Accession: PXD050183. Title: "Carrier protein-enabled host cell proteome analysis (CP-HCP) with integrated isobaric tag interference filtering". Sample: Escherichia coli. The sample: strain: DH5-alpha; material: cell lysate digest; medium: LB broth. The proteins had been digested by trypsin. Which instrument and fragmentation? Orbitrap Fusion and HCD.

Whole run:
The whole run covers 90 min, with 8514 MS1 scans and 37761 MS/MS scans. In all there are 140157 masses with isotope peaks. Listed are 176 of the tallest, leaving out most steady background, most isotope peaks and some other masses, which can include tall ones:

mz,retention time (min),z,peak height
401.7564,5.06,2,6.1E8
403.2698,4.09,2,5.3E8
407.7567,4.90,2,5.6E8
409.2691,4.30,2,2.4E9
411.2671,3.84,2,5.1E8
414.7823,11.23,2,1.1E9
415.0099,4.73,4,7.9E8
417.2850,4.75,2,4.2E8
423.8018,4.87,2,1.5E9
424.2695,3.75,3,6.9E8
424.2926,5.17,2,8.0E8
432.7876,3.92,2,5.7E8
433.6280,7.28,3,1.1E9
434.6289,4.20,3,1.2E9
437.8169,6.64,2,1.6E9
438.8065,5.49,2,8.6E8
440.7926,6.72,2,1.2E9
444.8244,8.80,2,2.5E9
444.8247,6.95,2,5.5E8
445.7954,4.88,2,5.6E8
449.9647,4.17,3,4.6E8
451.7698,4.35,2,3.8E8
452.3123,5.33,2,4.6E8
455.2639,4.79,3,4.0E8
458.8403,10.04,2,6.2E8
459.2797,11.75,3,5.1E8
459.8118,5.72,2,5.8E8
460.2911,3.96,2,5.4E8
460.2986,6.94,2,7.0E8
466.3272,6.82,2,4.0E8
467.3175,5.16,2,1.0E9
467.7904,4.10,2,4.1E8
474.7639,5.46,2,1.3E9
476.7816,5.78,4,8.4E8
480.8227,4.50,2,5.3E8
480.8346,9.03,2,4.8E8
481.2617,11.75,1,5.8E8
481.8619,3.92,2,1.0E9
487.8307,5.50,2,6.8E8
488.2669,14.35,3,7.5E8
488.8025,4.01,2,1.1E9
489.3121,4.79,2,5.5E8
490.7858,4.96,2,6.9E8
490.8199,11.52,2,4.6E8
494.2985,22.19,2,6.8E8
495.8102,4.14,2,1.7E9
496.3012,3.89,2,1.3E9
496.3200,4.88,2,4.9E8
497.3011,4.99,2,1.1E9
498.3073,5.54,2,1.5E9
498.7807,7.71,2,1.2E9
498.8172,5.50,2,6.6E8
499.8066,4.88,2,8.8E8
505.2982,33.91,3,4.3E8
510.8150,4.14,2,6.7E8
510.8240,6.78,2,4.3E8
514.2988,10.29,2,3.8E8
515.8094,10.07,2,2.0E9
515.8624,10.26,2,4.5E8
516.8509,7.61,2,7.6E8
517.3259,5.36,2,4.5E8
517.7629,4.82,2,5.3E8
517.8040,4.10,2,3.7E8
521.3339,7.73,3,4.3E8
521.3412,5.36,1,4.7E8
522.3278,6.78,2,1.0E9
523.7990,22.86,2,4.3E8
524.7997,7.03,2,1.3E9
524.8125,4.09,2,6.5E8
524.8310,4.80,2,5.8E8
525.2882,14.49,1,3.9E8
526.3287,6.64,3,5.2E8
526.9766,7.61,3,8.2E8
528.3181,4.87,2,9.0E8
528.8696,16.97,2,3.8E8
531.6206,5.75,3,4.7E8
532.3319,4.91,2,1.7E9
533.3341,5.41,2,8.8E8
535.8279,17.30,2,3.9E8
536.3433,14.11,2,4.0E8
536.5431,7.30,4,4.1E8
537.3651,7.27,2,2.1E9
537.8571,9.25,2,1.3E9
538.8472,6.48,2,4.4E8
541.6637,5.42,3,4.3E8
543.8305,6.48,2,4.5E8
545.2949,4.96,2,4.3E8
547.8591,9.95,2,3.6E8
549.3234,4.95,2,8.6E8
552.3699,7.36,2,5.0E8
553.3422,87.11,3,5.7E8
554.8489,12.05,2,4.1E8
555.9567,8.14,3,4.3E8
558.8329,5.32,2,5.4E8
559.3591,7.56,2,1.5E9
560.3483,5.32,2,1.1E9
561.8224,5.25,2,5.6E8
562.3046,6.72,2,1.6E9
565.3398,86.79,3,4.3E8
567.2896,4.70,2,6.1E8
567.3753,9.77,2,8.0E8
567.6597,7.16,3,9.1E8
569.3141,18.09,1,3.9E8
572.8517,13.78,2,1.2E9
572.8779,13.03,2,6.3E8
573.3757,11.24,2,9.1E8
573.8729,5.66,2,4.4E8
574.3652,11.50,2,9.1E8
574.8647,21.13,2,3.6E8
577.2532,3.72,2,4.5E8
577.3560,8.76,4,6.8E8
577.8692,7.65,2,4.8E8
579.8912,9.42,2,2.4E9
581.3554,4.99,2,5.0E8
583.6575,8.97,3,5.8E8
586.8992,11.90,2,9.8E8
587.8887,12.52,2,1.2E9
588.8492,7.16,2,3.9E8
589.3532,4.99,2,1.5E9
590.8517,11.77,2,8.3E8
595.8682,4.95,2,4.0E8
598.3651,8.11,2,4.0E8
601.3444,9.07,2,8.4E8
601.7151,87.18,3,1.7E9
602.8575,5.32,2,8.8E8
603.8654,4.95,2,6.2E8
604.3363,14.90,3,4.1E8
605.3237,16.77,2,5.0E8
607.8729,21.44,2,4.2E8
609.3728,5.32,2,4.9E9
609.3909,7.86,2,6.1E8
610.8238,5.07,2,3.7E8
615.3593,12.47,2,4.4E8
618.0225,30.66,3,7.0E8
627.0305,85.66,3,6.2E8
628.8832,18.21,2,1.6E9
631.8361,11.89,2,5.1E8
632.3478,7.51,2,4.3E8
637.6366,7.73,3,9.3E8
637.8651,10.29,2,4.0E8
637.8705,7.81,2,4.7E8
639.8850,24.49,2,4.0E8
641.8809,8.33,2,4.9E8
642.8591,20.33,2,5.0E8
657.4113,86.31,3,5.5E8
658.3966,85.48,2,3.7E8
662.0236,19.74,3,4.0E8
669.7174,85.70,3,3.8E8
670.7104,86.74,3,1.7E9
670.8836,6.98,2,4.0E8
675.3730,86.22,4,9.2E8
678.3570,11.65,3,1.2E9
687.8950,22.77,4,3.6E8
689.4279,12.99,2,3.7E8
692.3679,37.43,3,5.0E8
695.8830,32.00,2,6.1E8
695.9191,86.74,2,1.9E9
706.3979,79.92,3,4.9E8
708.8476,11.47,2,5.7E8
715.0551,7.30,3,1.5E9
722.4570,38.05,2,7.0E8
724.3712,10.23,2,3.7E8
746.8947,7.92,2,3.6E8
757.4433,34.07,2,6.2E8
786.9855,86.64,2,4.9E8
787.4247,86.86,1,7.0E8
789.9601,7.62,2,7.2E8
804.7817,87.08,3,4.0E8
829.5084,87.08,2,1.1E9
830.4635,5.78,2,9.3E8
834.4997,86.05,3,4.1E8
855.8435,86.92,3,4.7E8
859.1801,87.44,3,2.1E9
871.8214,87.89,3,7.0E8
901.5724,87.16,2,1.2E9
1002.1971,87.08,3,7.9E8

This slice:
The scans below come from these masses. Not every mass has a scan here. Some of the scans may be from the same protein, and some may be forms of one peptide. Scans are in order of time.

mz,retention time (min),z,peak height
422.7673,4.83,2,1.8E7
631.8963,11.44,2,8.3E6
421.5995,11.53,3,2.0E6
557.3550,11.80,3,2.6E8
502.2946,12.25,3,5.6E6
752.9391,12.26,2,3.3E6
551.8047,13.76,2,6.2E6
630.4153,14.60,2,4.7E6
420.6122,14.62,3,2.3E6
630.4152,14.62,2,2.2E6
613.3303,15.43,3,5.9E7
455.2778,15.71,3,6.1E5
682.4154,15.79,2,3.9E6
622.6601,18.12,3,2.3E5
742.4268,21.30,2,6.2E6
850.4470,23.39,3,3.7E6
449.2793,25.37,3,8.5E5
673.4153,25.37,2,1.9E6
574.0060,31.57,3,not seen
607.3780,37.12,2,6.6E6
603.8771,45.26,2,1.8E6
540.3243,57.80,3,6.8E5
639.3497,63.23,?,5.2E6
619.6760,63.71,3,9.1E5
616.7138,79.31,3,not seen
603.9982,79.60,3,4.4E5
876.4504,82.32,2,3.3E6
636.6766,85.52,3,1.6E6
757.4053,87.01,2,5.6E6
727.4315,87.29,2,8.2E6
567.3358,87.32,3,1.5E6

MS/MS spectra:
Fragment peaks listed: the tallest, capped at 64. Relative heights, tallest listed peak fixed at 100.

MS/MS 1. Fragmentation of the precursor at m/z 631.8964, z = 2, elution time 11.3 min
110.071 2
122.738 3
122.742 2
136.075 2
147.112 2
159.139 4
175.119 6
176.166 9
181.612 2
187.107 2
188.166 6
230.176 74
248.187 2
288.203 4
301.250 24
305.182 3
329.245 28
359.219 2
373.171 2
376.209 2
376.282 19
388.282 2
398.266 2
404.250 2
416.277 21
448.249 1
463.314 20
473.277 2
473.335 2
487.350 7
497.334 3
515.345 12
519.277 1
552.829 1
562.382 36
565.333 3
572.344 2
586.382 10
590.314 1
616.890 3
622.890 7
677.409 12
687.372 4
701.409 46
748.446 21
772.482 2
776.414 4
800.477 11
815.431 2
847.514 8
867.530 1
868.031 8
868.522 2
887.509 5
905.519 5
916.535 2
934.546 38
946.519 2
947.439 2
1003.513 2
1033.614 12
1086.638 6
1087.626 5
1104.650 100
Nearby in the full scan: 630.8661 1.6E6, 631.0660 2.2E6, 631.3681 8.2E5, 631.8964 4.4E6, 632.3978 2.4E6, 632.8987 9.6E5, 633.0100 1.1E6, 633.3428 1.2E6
Assignments:
376.282	y1+
463.314	y2+
562.382	y3+
677.409	y4+
748.446	y5+
847.514	y6+
934.546	y7+
329.245	b1+
416.277	b2+
515.345	b3+
586.382	b4+
701.409	b5+
800.477	b6+
887.509	b7+
916.535	y7-H2O+
398.266	b2-H2O+
497.334	b3-H2O+
301.250	a1+
388.282	a2+
487.350	a3+
772.482	a6+
622.890	prec-H2O++
187.107	SV internal
Peptide matches: {"[TMT6plex]-VSVADVSK[TMT6plex]": "99%"}

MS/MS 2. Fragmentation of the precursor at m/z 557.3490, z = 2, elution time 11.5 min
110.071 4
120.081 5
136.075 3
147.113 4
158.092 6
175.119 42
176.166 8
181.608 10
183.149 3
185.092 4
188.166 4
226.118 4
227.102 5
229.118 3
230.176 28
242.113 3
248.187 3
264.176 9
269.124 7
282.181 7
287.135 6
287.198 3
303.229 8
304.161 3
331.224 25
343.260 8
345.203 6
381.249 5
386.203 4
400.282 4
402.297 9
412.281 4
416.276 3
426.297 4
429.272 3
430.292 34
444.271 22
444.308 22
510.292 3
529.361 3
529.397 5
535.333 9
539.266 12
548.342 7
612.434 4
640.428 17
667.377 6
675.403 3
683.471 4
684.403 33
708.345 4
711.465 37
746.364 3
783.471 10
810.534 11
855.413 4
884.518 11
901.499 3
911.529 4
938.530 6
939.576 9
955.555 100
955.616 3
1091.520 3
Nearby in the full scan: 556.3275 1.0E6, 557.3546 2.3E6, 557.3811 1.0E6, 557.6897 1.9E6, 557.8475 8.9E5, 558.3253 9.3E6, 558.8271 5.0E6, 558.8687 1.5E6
Assignments:
175.119	y1+
304.161	y2+
684.403	y6+
783.471	y7+
331.224	b1+
430.292	b2+
640.428	b4+
711.465	b5+
810.534	b6+
939.576	b7+
158.092	y1-NH3+
287.135	y2-NH3+
386.203	y3-NH3+
667.377	y6-NH3+
412.281	b2-H2O+
303.229	a1+
402.297	a2+
612.434	a4+
683.471	a5+
548.342	prec-H2O++
229.118	VE internal
282.181	PLA internal
381.249	VPLA internal
510.292	PLAVE internal
Peptide matches: {"[TMT6plex]-TVPLAVER": "98%"}

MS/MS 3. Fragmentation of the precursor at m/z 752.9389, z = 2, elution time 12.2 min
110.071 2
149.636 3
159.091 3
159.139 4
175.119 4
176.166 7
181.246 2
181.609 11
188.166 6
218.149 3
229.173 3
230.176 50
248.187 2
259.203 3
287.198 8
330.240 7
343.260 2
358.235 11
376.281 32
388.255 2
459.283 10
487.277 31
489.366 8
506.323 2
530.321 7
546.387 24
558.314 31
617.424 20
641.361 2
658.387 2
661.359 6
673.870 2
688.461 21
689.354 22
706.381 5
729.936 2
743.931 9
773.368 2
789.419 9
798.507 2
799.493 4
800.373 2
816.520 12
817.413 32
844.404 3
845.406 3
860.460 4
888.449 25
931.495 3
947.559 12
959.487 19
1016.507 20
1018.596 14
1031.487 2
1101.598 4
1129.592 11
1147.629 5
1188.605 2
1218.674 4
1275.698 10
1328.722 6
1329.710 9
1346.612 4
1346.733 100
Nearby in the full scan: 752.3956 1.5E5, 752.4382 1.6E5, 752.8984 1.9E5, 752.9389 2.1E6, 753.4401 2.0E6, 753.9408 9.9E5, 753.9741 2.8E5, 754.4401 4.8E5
Assignments:
376.281	y1+
489.366	y2+
546.387	y3+
617.424	y4+
688.461	y5+
816.520	y6+
947.559	y7+
1018.596	y8+
1147.629	y9+
1218.674	y10+
287.198	b1+
358.235	b2+
487.277	b3+
558.314	b4+
689.354	b5+
817.413	b6+
888.449	b7+
959.487	b8+
1016.507	b9+
1129.592	b10+
799.493	y6-NH3+
800.373	b6-NH3+
259.203	a1+
330.240	a2+
459.283	a3+
530.321	a4+
661.359	a5+
789.419	a6+
860.460	a7+
931.495	a8+
1101.598	a10+
743.931	prec-H2O++
Peptide matches: {"[TMT6plex]-GAEAMQAAGLK[TMT6plex]": "99%"}

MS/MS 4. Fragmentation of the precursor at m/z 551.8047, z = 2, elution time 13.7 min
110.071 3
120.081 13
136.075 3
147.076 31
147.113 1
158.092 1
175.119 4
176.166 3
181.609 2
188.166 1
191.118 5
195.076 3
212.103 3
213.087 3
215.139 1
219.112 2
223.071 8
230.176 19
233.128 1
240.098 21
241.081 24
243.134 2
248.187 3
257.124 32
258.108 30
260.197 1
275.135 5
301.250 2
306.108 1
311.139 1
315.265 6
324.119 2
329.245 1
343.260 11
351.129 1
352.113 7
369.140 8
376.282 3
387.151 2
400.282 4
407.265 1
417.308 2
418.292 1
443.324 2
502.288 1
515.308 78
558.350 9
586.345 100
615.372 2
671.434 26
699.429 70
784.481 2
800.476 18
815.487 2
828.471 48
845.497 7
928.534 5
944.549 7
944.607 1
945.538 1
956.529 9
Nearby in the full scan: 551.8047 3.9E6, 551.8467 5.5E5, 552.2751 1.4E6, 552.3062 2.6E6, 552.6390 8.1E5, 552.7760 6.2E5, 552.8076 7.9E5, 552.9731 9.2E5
Assignments:
147.076	y1+
275.135	y2+
343.260	b1+
400.282	b2+
515.308	b3+
586.345	b4+
699.429	b5+
828.471	b6+
956.529	b7+
257.124	y2-H2O+
258.108	y2-NH3+
387.151	y3-NH3+
315.265	a1+
558.350	a4+
671.434	a5+
800.476	a6+
928.534	a7+
215.139	LE-CO internal
243.134	LE internal
Peptide matches: {"[TMT6plex]-IGDALEQQ": "99%"}

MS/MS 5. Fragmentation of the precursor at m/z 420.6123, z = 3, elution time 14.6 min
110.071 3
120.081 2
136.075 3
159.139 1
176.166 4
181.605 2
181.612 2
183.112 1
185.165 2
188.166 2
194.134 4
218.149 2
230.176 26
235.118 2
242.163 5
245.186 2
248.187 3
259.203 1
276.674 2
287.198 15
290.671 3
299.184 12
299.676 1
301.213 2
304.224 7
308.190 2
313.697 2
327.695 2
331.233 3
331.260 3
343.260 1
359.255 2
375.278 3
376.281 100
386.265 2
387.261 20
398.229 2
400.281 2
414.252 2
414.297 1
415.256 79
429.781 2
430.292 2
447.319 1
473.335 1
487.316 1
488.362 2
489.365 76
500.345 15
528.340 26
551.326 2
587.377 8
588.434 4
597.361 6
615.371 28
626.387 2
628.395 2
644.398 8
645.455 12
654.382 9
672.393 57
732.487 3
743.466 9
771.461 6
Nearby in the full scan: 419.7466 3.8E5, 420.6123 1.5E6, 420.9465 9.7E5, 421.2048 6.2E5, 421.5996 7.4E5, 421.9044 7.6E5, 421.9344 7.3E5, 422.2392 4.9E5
Assignments:
376.281	y1+
489.365	y2+
245.186	y2++
588.434	y3+
645.455	y4+
732.487	y5+
487.316	y7++
287.198	b1+
415.256	b2+
528.340	b3+
615.371	b4+
672.393	b5+
771.461	b6+
359.255	y1-NH3+
398.229	b2-NH3+
597.361	b4-H2O+
654.382	b5-H2O+
259.203	a1+
387.261	a2+
500.345	a3+
587.377	a4+
644.398	a5+
743.466	a6+
Peptide matches: {"[TMT6plex]-GQLSGVIK[TMT6plex]": "99%"}

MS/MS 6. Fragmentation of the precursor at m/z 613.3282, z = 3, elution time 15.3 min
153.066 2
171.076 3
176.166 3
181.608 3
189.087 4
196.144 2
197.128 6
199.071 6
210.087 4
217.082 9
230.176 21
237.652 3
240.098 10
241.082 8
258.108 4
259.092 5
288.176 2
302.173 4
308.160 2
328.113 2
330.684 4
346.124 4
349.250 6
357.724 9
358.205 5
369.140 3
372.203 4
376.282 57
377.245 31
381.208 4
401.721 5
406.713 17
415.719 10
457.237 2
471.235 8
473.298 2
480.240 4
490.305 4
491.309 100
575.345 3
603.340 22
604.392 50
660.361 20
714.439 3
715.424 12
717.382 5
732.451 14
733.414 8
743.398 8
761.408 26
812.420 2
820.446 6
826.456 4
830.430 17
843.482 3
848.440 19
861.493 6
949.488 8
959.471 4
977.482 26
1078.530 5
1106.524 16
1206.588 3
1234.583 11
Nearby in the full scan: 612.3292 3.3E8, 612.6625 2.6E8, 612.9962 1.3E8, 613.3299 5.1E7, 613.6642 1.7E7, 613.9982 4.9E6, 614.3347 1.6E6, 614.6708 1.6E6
Assignments:
376.282	y1+
491.309	y2+
604.392	y3+
732.451	y4+
861.493	y5+
377.245	b1+
603.340	b3+
660.361	b4+
761.408	b5+
848.440	b6+
977.482	b7+
1106.524	b8+
1234.583	b9+
473.298	y2-H2O+
714.439	y4-H2O+
715.424	y4-NH3+
357.724	y4-H2O++
843.482	y5-H2O+
743.398	b5-H2O+
830.430	b6-H2O+
959.471	b7-H2O+
349.250	a1+
575.345	a3+
733.414	a5+
820.446	a6+
949.488	a7+
1078.530	a8+
1206.588	a9+
171.076	TS-H2O internal
189.087	TS internal
199.071	SE-H2O internal
217.082	SE internal
240.098	EQ-H2O internal
241.082	EE-H2O internal
258.108	EQ internal
259.092	EE internal
346.124	SEE internal
Peptide matches: {"[TMT6plex]-FPEGTSEEQIDK[TMT6plex]": "99%"}

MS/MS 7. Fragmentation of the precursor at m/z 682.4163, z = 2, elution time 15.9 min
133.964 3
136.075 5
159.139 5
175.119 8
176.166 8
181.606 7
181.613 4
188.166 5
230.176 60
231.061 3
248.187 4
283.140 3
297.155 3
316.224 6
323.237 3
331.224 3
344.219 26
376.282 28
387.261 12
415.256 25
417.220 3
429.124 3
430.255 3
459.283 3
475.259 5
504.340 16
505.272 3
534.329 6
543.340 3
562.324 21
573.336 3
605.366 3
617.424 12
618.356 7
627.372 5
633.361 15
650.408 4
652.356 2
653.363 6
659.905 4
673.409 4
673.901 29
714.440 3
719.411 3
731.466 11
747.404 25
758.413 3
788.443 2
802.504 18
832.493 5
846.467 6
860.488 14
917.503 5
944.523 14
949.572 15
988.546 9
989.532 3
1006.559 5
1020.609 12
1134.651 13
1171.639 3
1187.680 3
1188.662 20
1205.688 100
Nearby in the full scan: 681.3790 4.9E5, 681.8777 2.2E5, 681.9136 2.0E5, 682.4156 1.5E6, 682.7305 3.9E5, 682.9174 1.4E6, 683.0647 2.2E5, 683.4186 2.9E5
Assignments:
376.282	y1+
504.340	y2+
617.424	y3+
731.466	y4+
802.504	y5+
949.572	y6+
1020.609	y7+
344.219	b1+
415.256	b2+
562.324	b3+
633.361	b4+
747.404	b5+
860.488	b6+
988.546	b7+
714.440	y4-NH3+
316.224	a1+
387.261	a2+
534.329	a3+
605.366	a4+
719.411	a5+
832.493	a6+
673.409	prec-H2O++
673.901	prec-NH3++
Peptide matches: {"[TMT6plex]-NAFANLQK[TMT6plex]": "99%"}

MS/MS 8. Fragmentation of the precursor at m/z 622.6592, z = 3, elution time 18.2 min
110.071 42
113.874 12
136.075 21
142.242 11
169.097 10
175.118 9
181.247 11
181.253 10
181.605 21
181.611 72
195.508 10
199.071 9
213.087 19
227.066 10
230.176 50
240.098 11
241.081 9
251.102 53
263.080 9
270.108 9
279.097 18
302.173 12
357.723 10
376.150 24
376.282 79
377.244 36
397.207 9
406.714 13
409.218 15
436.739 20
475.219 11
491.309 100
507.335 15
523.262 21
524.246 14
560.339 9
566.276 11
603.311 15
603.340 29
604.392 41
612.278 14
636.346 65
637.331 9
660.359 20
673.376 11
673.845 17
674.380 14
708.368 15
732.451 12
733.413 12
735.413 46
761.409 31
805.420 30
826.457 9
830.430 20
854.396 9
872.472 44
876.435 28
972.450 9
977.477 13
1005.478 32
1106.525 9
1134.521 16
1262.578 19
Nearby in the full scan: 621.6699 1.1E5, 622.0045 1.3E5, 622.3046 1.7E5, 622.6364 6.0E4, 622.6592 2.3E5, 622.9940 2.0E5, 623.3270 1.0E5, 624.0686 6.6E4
Compared with scan 6, the neutral mass is about 27.99 Da heavier. Recurring here: that scan's b1+, b3+, b4+, b5+, y1+, y2+, y3+ and y4+. Moved by the same mass: scan 6's b6+ to 876.435, b7+ to 1005.478, b8+ to 1134.521, b9+ to 1262.578.
Assignments:
376.282	y1+
491.309	y2+
604.392	y3+
732.451	y4+
377.244	b1+
603.340	b3+
660.359	b4+
761.409	b5+
876.435	b6+
1005.478	b7+
1134.521	b8+
1262.578	b9+
357.723	y4-H2O++
733.413	a5+
1106.525	a8+
Peptide matches: {"[TMT6plex]-FPEGTS[Formyl]EEQIDK[TMT6plex]": "85%"}

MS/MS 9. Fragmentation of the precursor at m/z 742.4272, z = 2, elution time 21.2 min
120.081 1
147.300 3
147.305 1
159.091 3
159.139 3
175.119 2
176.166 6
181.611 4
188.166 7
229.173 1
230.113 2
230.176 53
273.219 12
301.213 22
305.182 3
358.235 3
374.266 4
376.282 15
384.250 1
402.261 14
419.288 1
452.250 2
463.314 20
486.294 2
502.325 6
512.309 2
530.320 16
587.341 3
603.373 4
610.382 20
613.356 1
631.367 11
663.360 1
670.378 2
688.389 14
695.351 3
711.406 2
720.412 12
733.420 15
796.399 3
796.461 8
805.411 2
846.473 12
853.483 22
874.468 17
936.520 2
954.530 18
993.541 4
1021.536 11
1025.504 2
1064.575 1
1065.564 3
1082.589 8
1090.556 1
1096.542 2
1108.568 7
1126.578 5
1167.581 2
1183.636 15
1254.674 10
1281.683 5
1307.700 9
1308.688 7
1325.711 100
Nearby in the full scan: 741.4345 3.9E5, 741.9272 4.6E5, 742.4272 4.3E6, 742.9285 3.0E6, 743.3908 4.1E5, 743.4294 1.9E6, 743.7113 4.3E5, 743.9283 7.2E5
Assignments:
376.282	y1+
463.314	y2+
610.382	y3+
796.461	y4+
853.483	y5+
954.530	y6+
1082.589	y7+
1183.636	y8+
301.213	b1+
402.261	b2+
530.320	b3+
631.367	b4+
688.389	b5+
874.468	b6+
1021.536	b7+
1108.568	b8+
936.520	y6-H2O+
1064.575	y7-H2O+
1065.564	y7-NH3+
384.250	b2-H2O+
512.309	b3-H2O+
613.356	b4-H2O+
670.378	b5-H2O+
1090.556	b8-H2O+
273.219	a1+
374.266	a2+
502.325	a3+
603.373	a4+
846.473	a6+
993.541	a7+
733.420	prec-H2O++
230.113	TQ internal
120.081	imm. F
159.091	imm. W
Peptide matches: {"[TMT6plex]-ATQTGWFSK[TMT6plex]": "99%"}

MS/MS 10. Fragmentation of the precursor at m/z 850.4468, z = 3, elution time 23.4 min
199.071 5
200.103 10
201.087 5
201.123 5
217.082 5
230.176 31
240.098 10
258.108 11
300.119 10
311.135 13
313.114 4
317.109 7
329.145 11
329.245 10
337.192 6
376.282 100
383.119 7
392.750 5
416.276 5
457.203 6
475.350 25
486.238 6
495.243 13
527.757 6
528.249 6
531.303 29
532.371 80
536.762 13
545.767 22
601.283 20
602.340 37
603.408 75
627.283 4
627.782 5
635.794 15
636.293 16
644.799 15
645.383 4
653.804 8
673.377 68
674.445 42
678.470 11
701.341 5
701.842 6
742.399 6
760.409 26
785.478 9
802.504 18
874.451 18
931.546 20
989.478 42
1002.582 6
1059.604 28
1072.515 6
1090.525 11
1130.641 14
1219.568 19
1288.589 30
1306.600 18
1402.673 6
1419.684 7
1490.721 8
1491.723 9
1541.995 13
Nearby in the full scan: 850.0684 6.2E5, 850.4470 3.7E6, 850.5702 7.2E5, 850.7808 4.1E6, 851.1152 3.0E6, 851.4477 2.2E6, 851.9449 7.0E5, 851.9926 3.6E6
Assignments:
376.282	y1+
475.350	y2+
532.371	y3+
603.408	y4+
674.445	y5+
802.504	y6+
931.546	y7+
1002.582	y8+
1059.604	y9+
1130.641	y10+
329.245	b1+
416.276	b2+
531.303	b3+
602.340	b4+
673.377	b5+
760.409	b6+
874.451	b7+
989.478	b8+
1090.525	b9+
1219.568	b10+
1306.600	b11+
1419.684	b12+
1490.721	b13+
785.478	y6-NH3+
742.399	b6-H2O+
1072.515	b9-H2O+
1288.589	b11-H2O+
1402.673	b12-NH3+
645.383	a5+
199.071	DT-H2O internal
200.103	QA internal
201.087	AE internal
201.123	SL internal
217.082	DT internal
240.098	EQ-H2O internal
258.108	EQ internal
311.135	AEQ-H2O internal
317.109	SND internal
329.145	AEQ internal
1491.723	b13+ isotope
Peptide matches: {"[TMT6plex]-VSDAASNDTESLAGAEQAAGVK[TMT6plex]": "99%"}

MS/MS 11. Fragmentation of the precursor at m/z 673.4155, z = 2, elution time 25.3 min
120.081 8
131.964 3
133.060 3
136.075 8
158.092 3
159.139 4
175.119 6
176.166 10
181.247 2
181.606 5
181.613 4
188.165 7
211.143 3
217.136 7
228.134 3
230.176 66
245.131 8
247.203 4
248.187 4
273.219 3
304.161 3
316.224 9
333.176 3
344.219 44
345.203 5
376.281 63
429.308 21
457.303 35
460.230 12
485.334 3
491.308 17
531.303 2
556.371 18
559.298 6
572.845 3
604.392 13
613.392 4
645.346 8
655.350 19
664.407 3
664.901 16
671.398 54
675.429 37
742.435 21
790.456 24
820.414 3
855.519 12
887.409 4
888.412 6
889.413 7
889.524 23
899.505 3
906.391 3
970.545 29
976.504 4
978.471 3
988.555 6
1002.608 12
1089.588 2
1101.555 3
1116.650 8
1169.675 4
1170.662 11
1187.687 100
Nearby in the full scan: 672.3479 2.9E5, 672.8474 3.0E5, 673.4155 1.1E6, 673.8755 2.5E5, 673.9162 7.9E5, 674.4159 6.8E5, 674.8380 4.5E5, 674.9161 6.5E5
Assignments:
376.281	y1+
491.308	y2+
604.392	y3+
675.429	y4+
790.456	y5+
889.524	y6+
1002.608	y7+
344.219	b1+
457.303	b2+
556.371	b3+
671.398	b4+
742.435	b5+
855.519	b6+
970.545	b7+
316.224	a1+
429.308	a2+
664.407	prec-H2O++
664.901	prec-NH3++
Peptide matches: {"[TMT6plex]-NIVDAIDK[TMT6plex]": "99%"}

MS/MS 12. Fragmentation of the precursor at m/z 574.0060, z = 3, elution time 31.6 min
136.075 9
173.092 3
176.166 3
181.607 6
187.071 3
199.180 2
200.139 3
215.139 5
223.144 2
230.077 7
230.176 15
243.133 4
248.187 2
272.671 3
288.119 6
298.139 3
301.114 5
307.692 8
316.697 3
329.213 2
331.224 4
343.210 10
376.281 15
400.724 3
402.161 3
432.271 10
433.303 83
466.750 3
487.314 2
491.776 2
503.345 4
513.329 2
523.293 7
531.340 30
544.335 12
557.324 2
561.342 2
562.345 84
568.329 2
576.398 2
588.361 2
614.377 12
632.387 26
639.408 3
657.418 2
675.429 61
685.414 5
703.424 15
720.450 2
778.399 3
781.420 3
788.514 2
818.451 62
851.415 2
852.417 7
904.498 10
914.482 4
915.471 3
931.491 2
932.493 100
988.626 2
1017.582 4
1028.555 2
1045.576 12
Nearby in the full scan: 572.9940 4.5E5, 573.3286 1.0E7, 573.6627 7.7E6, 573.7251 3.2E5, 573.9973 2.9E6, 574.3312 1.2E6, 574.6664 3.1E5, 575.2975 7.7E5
Assignments:
376.281	y1+
562.345	y3+
675.429	y4+
788.514	y5+
331.224	b1+
818.451	b6+
932.493	b7+
1045.576	b8+
544.335	y3-H2O+
272.671	y3-H2O++
657.418	y4-H2O+
329.213	y4-H2O++
914.482	b7-H2O+
915.471	b7-NH3+
1028.555	b8-NH3+
904.498	a7+
1017.582	a8+
568.329	prec-NH3+++
187.071	AD internal
215.139	TI internal
Peptide matches: {"[TMT6plex]-TSDTIANLLADK[TMT6plex]": "99%"}

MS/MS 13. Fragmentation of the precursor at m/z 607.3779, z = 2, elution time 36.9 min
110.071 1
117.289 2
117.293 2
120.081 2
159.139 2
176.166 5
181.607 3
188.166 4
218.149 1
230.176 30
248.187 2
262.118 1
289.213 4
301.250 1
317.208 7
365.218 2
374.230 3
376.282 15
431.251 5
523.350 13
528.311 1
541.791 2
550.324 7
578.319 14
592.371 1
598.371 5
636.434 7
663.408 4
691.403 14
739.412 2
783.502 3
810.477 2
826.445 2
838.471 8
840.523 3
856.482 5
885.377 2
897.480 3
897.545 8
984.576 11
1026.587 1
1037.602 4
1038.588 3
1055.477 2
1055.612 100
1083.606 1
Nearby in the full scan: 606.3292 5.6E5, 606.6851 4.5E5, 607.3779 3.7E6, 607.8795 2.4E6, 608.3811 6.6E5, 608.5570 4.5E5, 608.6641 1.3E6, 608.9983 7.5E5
Assignments:
376.282	y1+
523.350	y2+
636.434	y3+
783.502	y4+
840.523	y5+
897.545	y6+
317.208	b1+
374.230	b2+
431.251	b3+
578.319	b4+
691.403	b5+
838.471	b6+
289.213	a1+
550.324	a4+
663.408	a5+
810.477	a6+
598.371	prec-H2O++
120.081	imm. F
Peptide matches: {"[TMT6plex]-SGGFLFK[TMT6plex]": "99%"}

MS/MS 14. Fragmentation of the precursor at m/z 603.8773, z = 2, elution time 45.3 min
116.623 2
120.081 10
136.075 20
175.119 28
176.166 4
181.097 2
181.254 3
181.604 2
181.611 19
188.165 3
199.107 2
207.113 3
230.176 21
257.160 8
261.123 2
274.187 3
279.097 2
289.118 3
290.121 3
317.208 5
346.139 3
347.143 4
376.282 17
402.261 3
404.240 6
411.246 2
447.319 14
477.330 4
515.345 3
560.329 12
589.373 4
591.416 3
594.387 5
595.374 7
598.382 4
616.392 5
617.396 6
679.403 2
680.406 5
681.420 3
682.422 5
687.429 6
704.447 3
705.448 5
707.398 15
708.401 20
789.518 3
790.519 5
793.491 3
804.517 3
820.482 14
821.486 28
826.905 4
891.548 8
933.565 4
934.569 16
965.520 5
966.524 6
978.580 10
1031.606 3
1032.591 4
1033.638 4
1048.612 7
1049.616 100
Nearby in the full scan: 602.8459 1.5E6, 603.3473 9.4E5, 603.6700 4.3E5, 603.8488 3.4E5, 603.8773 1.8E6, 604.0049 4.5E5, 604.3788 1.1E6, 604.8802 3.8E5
Assignments:
175.119	y1+
274.187	y2+
704.447	y6+
402.261	y7++
317.208	b1+
404.240	b2+
560.329	b4+
707.398	b5+
820.482	b6+
933.565	b7+
257.160	y2-NH3+
687.429	y6-NH3+
679.403	a5+
595.374	prec-NH3++
120.081	imm. F
Peptide matches: {"[TMT6plex]-SSVGFLIVR": "99%"}

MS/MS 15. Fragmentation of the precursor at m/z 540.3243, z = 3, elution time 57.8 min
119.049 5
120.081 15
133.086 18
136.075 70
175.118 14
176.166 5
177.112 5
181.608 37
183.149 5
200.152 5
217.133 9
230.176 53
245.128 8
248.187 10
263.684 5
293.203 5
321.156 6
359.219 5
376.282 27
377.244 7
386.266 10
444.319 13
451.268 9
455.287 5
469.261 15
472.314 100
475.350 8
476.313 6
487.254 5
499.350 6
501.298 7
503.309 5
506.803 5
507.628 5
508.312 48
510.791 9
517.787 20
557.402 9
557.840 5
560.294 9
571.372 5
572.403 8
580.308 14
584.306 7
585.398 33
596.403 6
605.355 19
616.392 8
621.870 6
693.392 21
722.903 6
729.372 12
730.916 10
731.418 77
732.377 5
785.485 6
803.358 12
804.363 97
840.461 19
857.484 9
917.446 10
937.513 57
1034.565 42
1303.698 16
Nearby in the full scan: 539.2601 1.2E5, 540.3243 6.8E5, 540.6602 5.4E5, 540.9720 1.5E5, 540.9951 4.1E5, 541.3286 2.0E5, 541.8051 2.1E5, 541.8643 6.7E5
Assignments:
175.118	y1+
451.268	y3+
580.308	y4+
693.392	y5+
840.461	y6+
937.513	y7+
469.261	y7++
1034.565	y8+
517.787	y8++
585.398	b3+
293.203	b3++
321.156	y2-NH3+
557.402	a3+
217.133	PF-CO internal
245.128	PF internal
487.254	PFIE internal
584.306	PPFIE internal
120.081	imm. F
136.075	imm. Y
Peptide matches: {"NK[TMT6plex]LPPFIEIYR": "99%"}

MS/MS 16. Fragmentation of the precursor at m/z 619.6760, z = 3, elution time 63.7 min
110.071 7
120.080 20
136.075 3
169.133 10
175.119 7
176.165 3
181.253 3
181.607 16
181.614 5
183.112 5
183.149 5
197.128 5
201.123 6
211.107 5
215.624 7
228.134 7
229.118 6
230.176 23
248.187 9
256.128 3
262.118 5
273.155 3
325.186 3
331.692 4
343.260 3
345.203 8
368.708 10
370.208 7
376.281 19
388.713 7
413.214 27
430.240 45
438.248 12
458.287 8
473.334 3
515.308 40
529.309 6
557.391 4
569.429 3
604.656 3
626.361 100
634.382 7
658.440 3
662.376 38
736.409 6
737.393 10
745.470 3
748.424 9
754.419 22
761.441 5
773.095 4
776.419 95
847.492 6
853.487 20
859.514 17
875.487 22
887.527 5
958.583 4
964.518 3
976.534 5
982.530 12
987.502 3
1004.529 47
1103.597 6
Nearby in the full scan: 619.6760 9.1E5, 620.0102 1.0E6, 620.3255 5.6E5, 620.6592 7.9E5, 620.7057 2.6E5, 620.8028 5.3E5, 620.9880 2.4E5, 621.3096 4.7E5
Assignments:
175.119	y1+
430.240	y4+
215.624	y4++
529.309	y5+
626.361	y6+
754.419	y7+
853.487	y8+
982.530	y9+
345.203	b1+
458.287	b2+
515.308	b3+
662.376	b4+
776.419	b5+
875.487	b6+
1004.529	b7+
1103.597	b8+
413.214	y4-NH3+
736.409	y7-H2O+
737.393	y7-NH3+
368.708	y7-H2O++
964.518	y9-H2O+
987.502	b7-NH3+
634.382	a4+
748.424	a5+
847.492	a6+
976.534	a7+
169.133	PV-CO internal
197.128	PV internal
201.123	VE-CO internal
211.107	VE-H2O internal
228.134	VQ internal
229.118	VE internal
256.128	PGT internal
262.118	FN internal
325.186	VQP internal
120.080	imm. F
Peptide matches: {"[TMT6plex]-DLGFNVEVQPVPGTR": "99%"}

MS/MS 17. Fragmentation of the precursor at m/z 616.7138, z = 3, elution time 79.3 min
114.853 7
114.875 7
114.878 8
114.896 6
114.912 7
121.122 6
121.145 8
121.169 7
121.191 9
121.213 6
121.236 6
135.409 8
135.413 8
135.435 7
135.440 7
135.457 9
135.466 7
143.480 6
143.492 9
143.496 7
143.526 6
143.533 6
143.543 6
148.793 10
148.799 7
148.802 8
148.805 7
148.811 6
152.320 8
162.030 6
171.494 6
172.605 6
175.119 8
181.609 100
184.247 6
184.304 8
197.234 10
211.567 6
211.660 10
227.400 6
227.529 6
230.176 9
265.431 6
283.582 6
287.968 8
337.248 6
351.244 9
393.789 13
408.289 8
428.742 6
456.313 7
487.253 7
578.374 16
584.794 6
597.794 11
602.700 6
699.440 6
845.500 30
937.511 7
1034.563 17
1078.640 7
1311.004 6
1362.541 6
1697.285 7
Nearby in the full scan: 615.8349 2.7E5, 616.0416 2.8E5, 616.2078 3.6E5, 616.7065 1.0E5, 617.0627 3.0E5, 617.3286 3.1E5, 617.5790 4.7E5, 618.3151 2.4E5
Compared with scan 15, this peptide measures about 229.17 Da heavier. Shared peaks include scan 15's y1+, y7+ and y8+.
Assignments:
175.119	y1+
937.511	y7+
1034.563	y8+
351.244	b2++
456.313	b4++
578.374	b6++
699.440	b8++
Peptide matches: {"[TMT6plex]-NK[TMT6plex]LPPFIEIYR": "90%"}

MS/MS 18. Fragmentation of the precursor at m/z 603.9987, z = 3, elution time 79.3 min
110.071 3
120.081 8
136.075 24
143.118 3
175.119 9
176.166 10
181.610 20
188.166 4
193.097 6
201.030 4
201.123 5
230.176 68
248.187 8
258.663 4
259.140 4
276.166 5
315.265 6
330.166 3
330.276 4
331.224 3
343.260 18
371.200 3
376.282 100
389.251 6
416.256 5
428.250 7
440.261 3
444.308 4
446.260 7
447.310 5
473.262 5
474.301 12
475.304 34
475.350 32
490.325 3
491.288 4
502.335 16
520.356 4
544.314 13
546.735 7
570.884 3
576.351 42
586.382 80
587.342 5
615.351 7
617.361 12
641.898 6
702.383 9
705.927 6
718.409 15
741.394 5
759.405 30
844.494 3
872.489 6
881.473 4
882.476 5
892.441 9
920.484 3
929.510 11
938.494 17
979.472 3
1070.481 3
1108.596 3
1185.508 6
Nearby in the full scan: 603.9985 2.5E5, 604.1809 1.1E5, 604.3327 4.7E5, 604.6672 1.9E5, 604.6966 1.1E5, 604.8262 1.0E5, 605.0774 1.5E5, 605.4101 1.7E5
Assignments:
175.119	y1+
276.166	y2+
389.251	y3+
502.335	y4+
617.361	y5+
718.409	y6+
881.473	y7+
938.494	y8+
1108.596	y10+
416.256	b1+
544.314	b2+
615.351	b3+
702.383	b4+
759.405	b5+
872.489	b6+
929.510	b7+
259.140	y2-NH3+
920.484	y8-H2O+
741.394	b5-H2O+
587.342	a3+
330.166	TDL internal
136.075	imm. Y
Peptide matches: {"[TMT6plex]-WQASGLGYTDLITR": "99%"}

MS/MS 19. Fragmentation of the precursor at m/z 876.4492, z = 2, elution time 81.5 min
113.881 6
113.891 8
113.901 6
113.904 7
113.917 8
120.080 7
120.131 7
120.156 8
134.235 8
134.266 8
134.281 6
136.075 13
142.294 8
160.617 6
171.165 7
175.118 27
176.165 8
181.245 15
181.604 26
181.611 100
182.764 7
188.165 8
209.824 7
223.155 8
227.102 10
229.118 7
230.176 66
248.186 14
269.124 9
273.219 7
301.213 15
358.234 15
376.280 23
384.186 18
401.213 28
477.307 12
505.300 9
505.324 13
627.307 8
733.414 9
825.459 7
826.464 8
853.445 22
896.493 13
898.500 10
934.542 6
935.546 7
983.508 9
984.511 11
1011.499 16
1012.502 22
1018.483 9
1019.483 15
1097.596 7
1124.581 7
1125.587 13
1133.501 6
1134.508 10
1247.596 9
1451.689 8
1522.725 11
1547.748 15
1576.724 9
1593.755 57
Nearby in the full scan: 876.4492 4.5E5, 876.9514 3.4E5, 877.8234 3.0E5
Assignments: no assignments
Peptide matches: unidentified

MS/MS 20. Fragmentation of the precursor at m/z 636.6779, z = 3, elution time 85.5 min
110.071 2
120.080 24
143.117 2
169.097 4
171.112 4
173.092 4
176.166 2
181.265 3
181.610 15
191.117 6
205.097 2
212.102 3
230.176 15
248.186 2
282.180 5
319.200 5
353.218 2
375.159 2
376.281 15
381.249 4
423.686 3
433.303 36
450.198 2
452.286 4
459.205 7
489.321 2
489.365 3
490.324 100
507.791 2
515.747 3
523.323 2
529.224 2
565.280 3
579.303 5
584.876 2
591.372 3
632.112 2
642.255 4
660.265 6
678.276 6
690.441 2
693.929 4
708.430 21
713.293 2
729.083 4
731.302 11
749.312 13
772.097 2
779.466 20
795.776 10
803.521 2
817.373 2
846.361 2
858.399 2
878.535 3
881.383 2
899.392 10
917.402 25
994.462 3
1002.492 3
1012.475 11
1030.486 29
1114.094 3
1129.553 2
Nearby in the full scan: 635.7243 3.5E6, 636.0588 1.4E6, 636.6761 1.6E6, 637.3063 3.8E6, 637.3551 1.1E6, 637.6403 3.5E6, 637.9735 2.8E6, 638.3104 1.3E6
Assignments:
376.281	y1+
433.303	y2+
490.324	y3+
319.200	y4++
708.430	y5+
779.466	y6+
878.535	y7+
173.092	b2+
678.276	b7+
749.312	b8+
846.361	b9+
917.402	b10+
1030.486	b11+
1129.553	b12+
523.323	y9-NH3++
212.102	b3-H2O+
529.224	b6-H2O+
660.265	b7-H2O+
731.302	b8-H2O+
899.392	b10-H2O+
1012.475	b11-H2O+
1002.492	a11+
143.117	VA-CO internal
169.097	AP internal
171.112	VA internal
205.097	FG internal
282.180	PAL internal
353.218	APAL internal
381.249	PALV internal
452.286	PALVA internal
120.080	imm. F
Peptide matches: {"ATGTSEMAPALVAAFGGK[TMT6plex]": "99%"}

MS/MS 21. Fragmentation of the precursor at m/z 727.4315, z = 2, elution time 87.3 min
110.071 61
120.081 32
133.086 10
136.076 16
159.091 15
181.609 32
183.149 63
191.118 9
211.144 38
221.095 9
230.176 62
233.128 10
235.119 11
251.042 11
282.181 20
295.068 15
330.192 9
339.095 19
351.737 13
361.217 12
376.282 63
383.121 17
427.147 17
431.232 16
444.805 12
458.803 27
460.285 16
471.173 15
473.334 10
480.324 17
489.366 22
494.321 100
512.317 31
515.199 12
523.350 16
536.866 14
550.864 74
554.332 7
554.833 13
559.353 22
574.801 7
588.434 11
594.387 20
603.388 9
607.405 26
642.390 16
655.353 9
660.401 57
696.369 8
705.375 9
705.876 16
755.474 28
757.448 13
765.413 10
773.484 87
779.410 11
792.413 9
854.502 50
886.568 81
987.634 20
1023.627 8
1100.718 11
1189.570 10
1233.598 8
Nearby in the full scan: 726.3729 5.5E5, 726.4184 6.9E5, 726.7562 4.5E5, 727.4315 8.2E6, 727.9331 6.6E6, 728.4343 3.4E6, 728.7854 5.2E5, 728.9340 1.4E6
Assignments: no assignments
Peptide matches: unassigned

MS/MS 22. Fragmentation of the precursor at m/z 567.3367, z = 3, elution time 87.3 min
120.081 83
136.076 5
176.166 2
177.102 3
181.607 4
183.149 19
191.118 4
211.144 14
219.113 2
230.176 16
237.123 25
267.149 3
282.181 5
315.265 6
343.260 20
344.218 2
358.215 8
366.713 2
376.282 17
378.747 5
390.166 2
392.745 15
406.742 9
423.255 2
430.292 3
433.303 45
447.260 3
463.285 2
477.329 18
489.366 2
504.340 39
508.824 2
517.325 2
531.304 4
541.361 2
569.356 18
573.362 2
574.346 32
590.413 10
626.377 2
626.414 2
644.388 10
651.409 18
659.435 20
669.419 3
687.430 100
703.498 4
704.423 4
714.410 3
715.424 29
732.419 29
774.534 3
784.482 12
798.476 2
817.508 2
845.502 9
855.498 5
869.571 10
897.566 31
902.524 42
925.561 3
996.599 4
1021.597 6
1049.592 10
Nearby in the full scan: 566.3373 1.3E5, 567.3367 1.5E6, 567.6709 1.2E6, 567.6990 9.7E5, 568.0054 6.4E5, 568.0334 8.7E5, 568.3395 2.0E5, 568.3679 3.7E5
Assignments:
376.282	y1+
433.303	y2+
504.340	y3+
651.409	y4+
798.476	y5+
855.498	y6+
343.260	b1+
569.356	b3+
732.419	b4+
845.502	b5+
902.524	b6+
1049.592	b7+
714.410	b4-H2O+
315.265	a1+
541.361	a3+
704.423	a4+
817.508	a5+
1021.597	a7+
191.118	FA-CO internal
219.113	FA internal
120.081	imm. F
136.076	imm. Y
Peptide matches: {"[TMT6plex]-LPEYLGFFAGK[TMT6plex]": "99%"}

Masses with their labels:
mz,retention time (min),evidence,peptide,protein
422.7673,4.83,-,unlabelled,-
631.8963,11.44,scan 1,[TMT6plex]-VSVADVSK[TMT6plex],ptsG
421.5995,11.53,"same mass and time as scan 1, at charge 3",[TMT6plex]-VSVADVSK[TMT6plex],ptsG
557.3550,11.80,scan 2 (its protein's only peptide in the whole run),[TMT6plex]-TVPLAVER,murQ (rests on one peptide)
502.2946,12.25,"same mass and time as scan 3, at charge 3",[TMT6plex]-GAEAMQAAGLK[TMT6plex],ppiD
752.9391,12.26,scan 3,[TMT6plex]-GAEAMQAAGLK[TMT6plex],ppiD
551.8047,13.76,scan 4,[TMT6plex]-IGDALEQQ,ppiD
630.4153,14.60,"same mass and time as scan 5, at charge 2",[TMT6plex]-GQLSGVIK[TMT6plex],ppiD
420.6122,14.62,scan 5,[TMT6plex]-GQLSGVIK[TMT6plex],ppiD
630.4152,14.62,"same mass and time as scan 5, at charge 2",[TMT6plex]-GQLSGVIK[TMT6plex],ppiD
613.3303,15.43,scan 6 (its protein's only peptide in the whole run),[TMT6plex]-FPEGTSEEQIDK[TMT6plex],yggL (rests on one peptide)
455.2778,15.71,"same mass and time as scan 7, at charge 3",[TMT6plex]-NAFANLQK[TMT6plex],ptsG
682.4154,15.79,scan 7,[TMT6plex]-NAFANLQK[TMT6plex],ptsG
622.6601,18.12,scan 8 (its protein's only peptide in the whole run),[TMT6plex]-FPEGTS[Formyl]EEQIDK[TMT6plex],yggL (rests on one peptide)
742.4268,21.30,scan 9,[TMT6plex]-ATQTGWFSK[TMT6plex],ppiD
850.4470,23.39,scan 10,[TMT6plex]-VSDAASNDTESLAGAEQAAGVK[TMT6plex],ppiD
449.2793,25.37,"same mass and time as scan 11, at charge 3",[TMT6plex]-NIVDAIDK[TMT6plex],ddlA
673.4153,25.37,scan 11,[TMT6plex]-NIVDAIDK[TMT6plex],ddlA
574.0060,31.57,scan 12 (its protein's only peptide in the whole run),[TMT6plex]-TSDTIANLLADK[TMT6plex],Chaperone protein (A0A9Q7EJ27) (rests on one peptide)
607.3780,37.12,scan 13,[TMT6plex]-SGGFLFK[TMT6plex],ptsG
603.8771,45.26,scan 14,[TMT6plex]-SSVGFLIVR,ppiD
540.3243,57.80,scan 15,NK[TMT6plex]LPPFIEIYR,argE
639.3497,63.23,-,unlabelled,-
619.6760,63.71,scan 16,[TMT6plex]-DLGFNVEVQPVPGTR,argE
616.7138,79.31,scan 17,[TMT6plex]-NK[TMT6plex]LPPFIEIYR,argE
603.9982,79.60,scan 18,[TMT6plex]-WQASGLGYTDLITR,ddlA
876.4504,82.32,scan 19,unlabelled,-
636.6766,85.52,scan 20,ATGTSEMAPALVAAFGGK[TMT6plex],ptsG
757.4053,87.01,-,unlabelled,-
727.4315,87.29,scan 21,unlabelled,-
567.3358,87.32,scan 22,[TMT6plex]-LPEYLGFFAGK[TMT6plex],ptsG

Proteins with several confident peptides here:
- Scans 1, 7, 13, 20 and 22: 5 peptides of PTS system glucose-specific EIICB component (ptsG, P69788). These scans cover residues 4-11, 140-150, 251-257, 395-412 and 427-434 of its 477 residues.
- Scans 3, 4, 5, 9, 10 and 14: 6 peptides of Periplasmic chaperone PpiD (ppiD, P0ADY1). These scans cover residues 336-352, 391-421, 515-525 and 616-623 of its 623 residues.
- Scans 11 and 18: 2 peptides of D-alanine--D-alanine ligase A (ddlA, P0A6J9). These scans cover residues 26-33 and 332-345 of its 364 residues.
- Scans 15, 16 and 17: 2 peptides of Acetylornithine deacetylase (argE, Q8X742). These scans cover residues 3-13 and 45-59 of its 383 residues.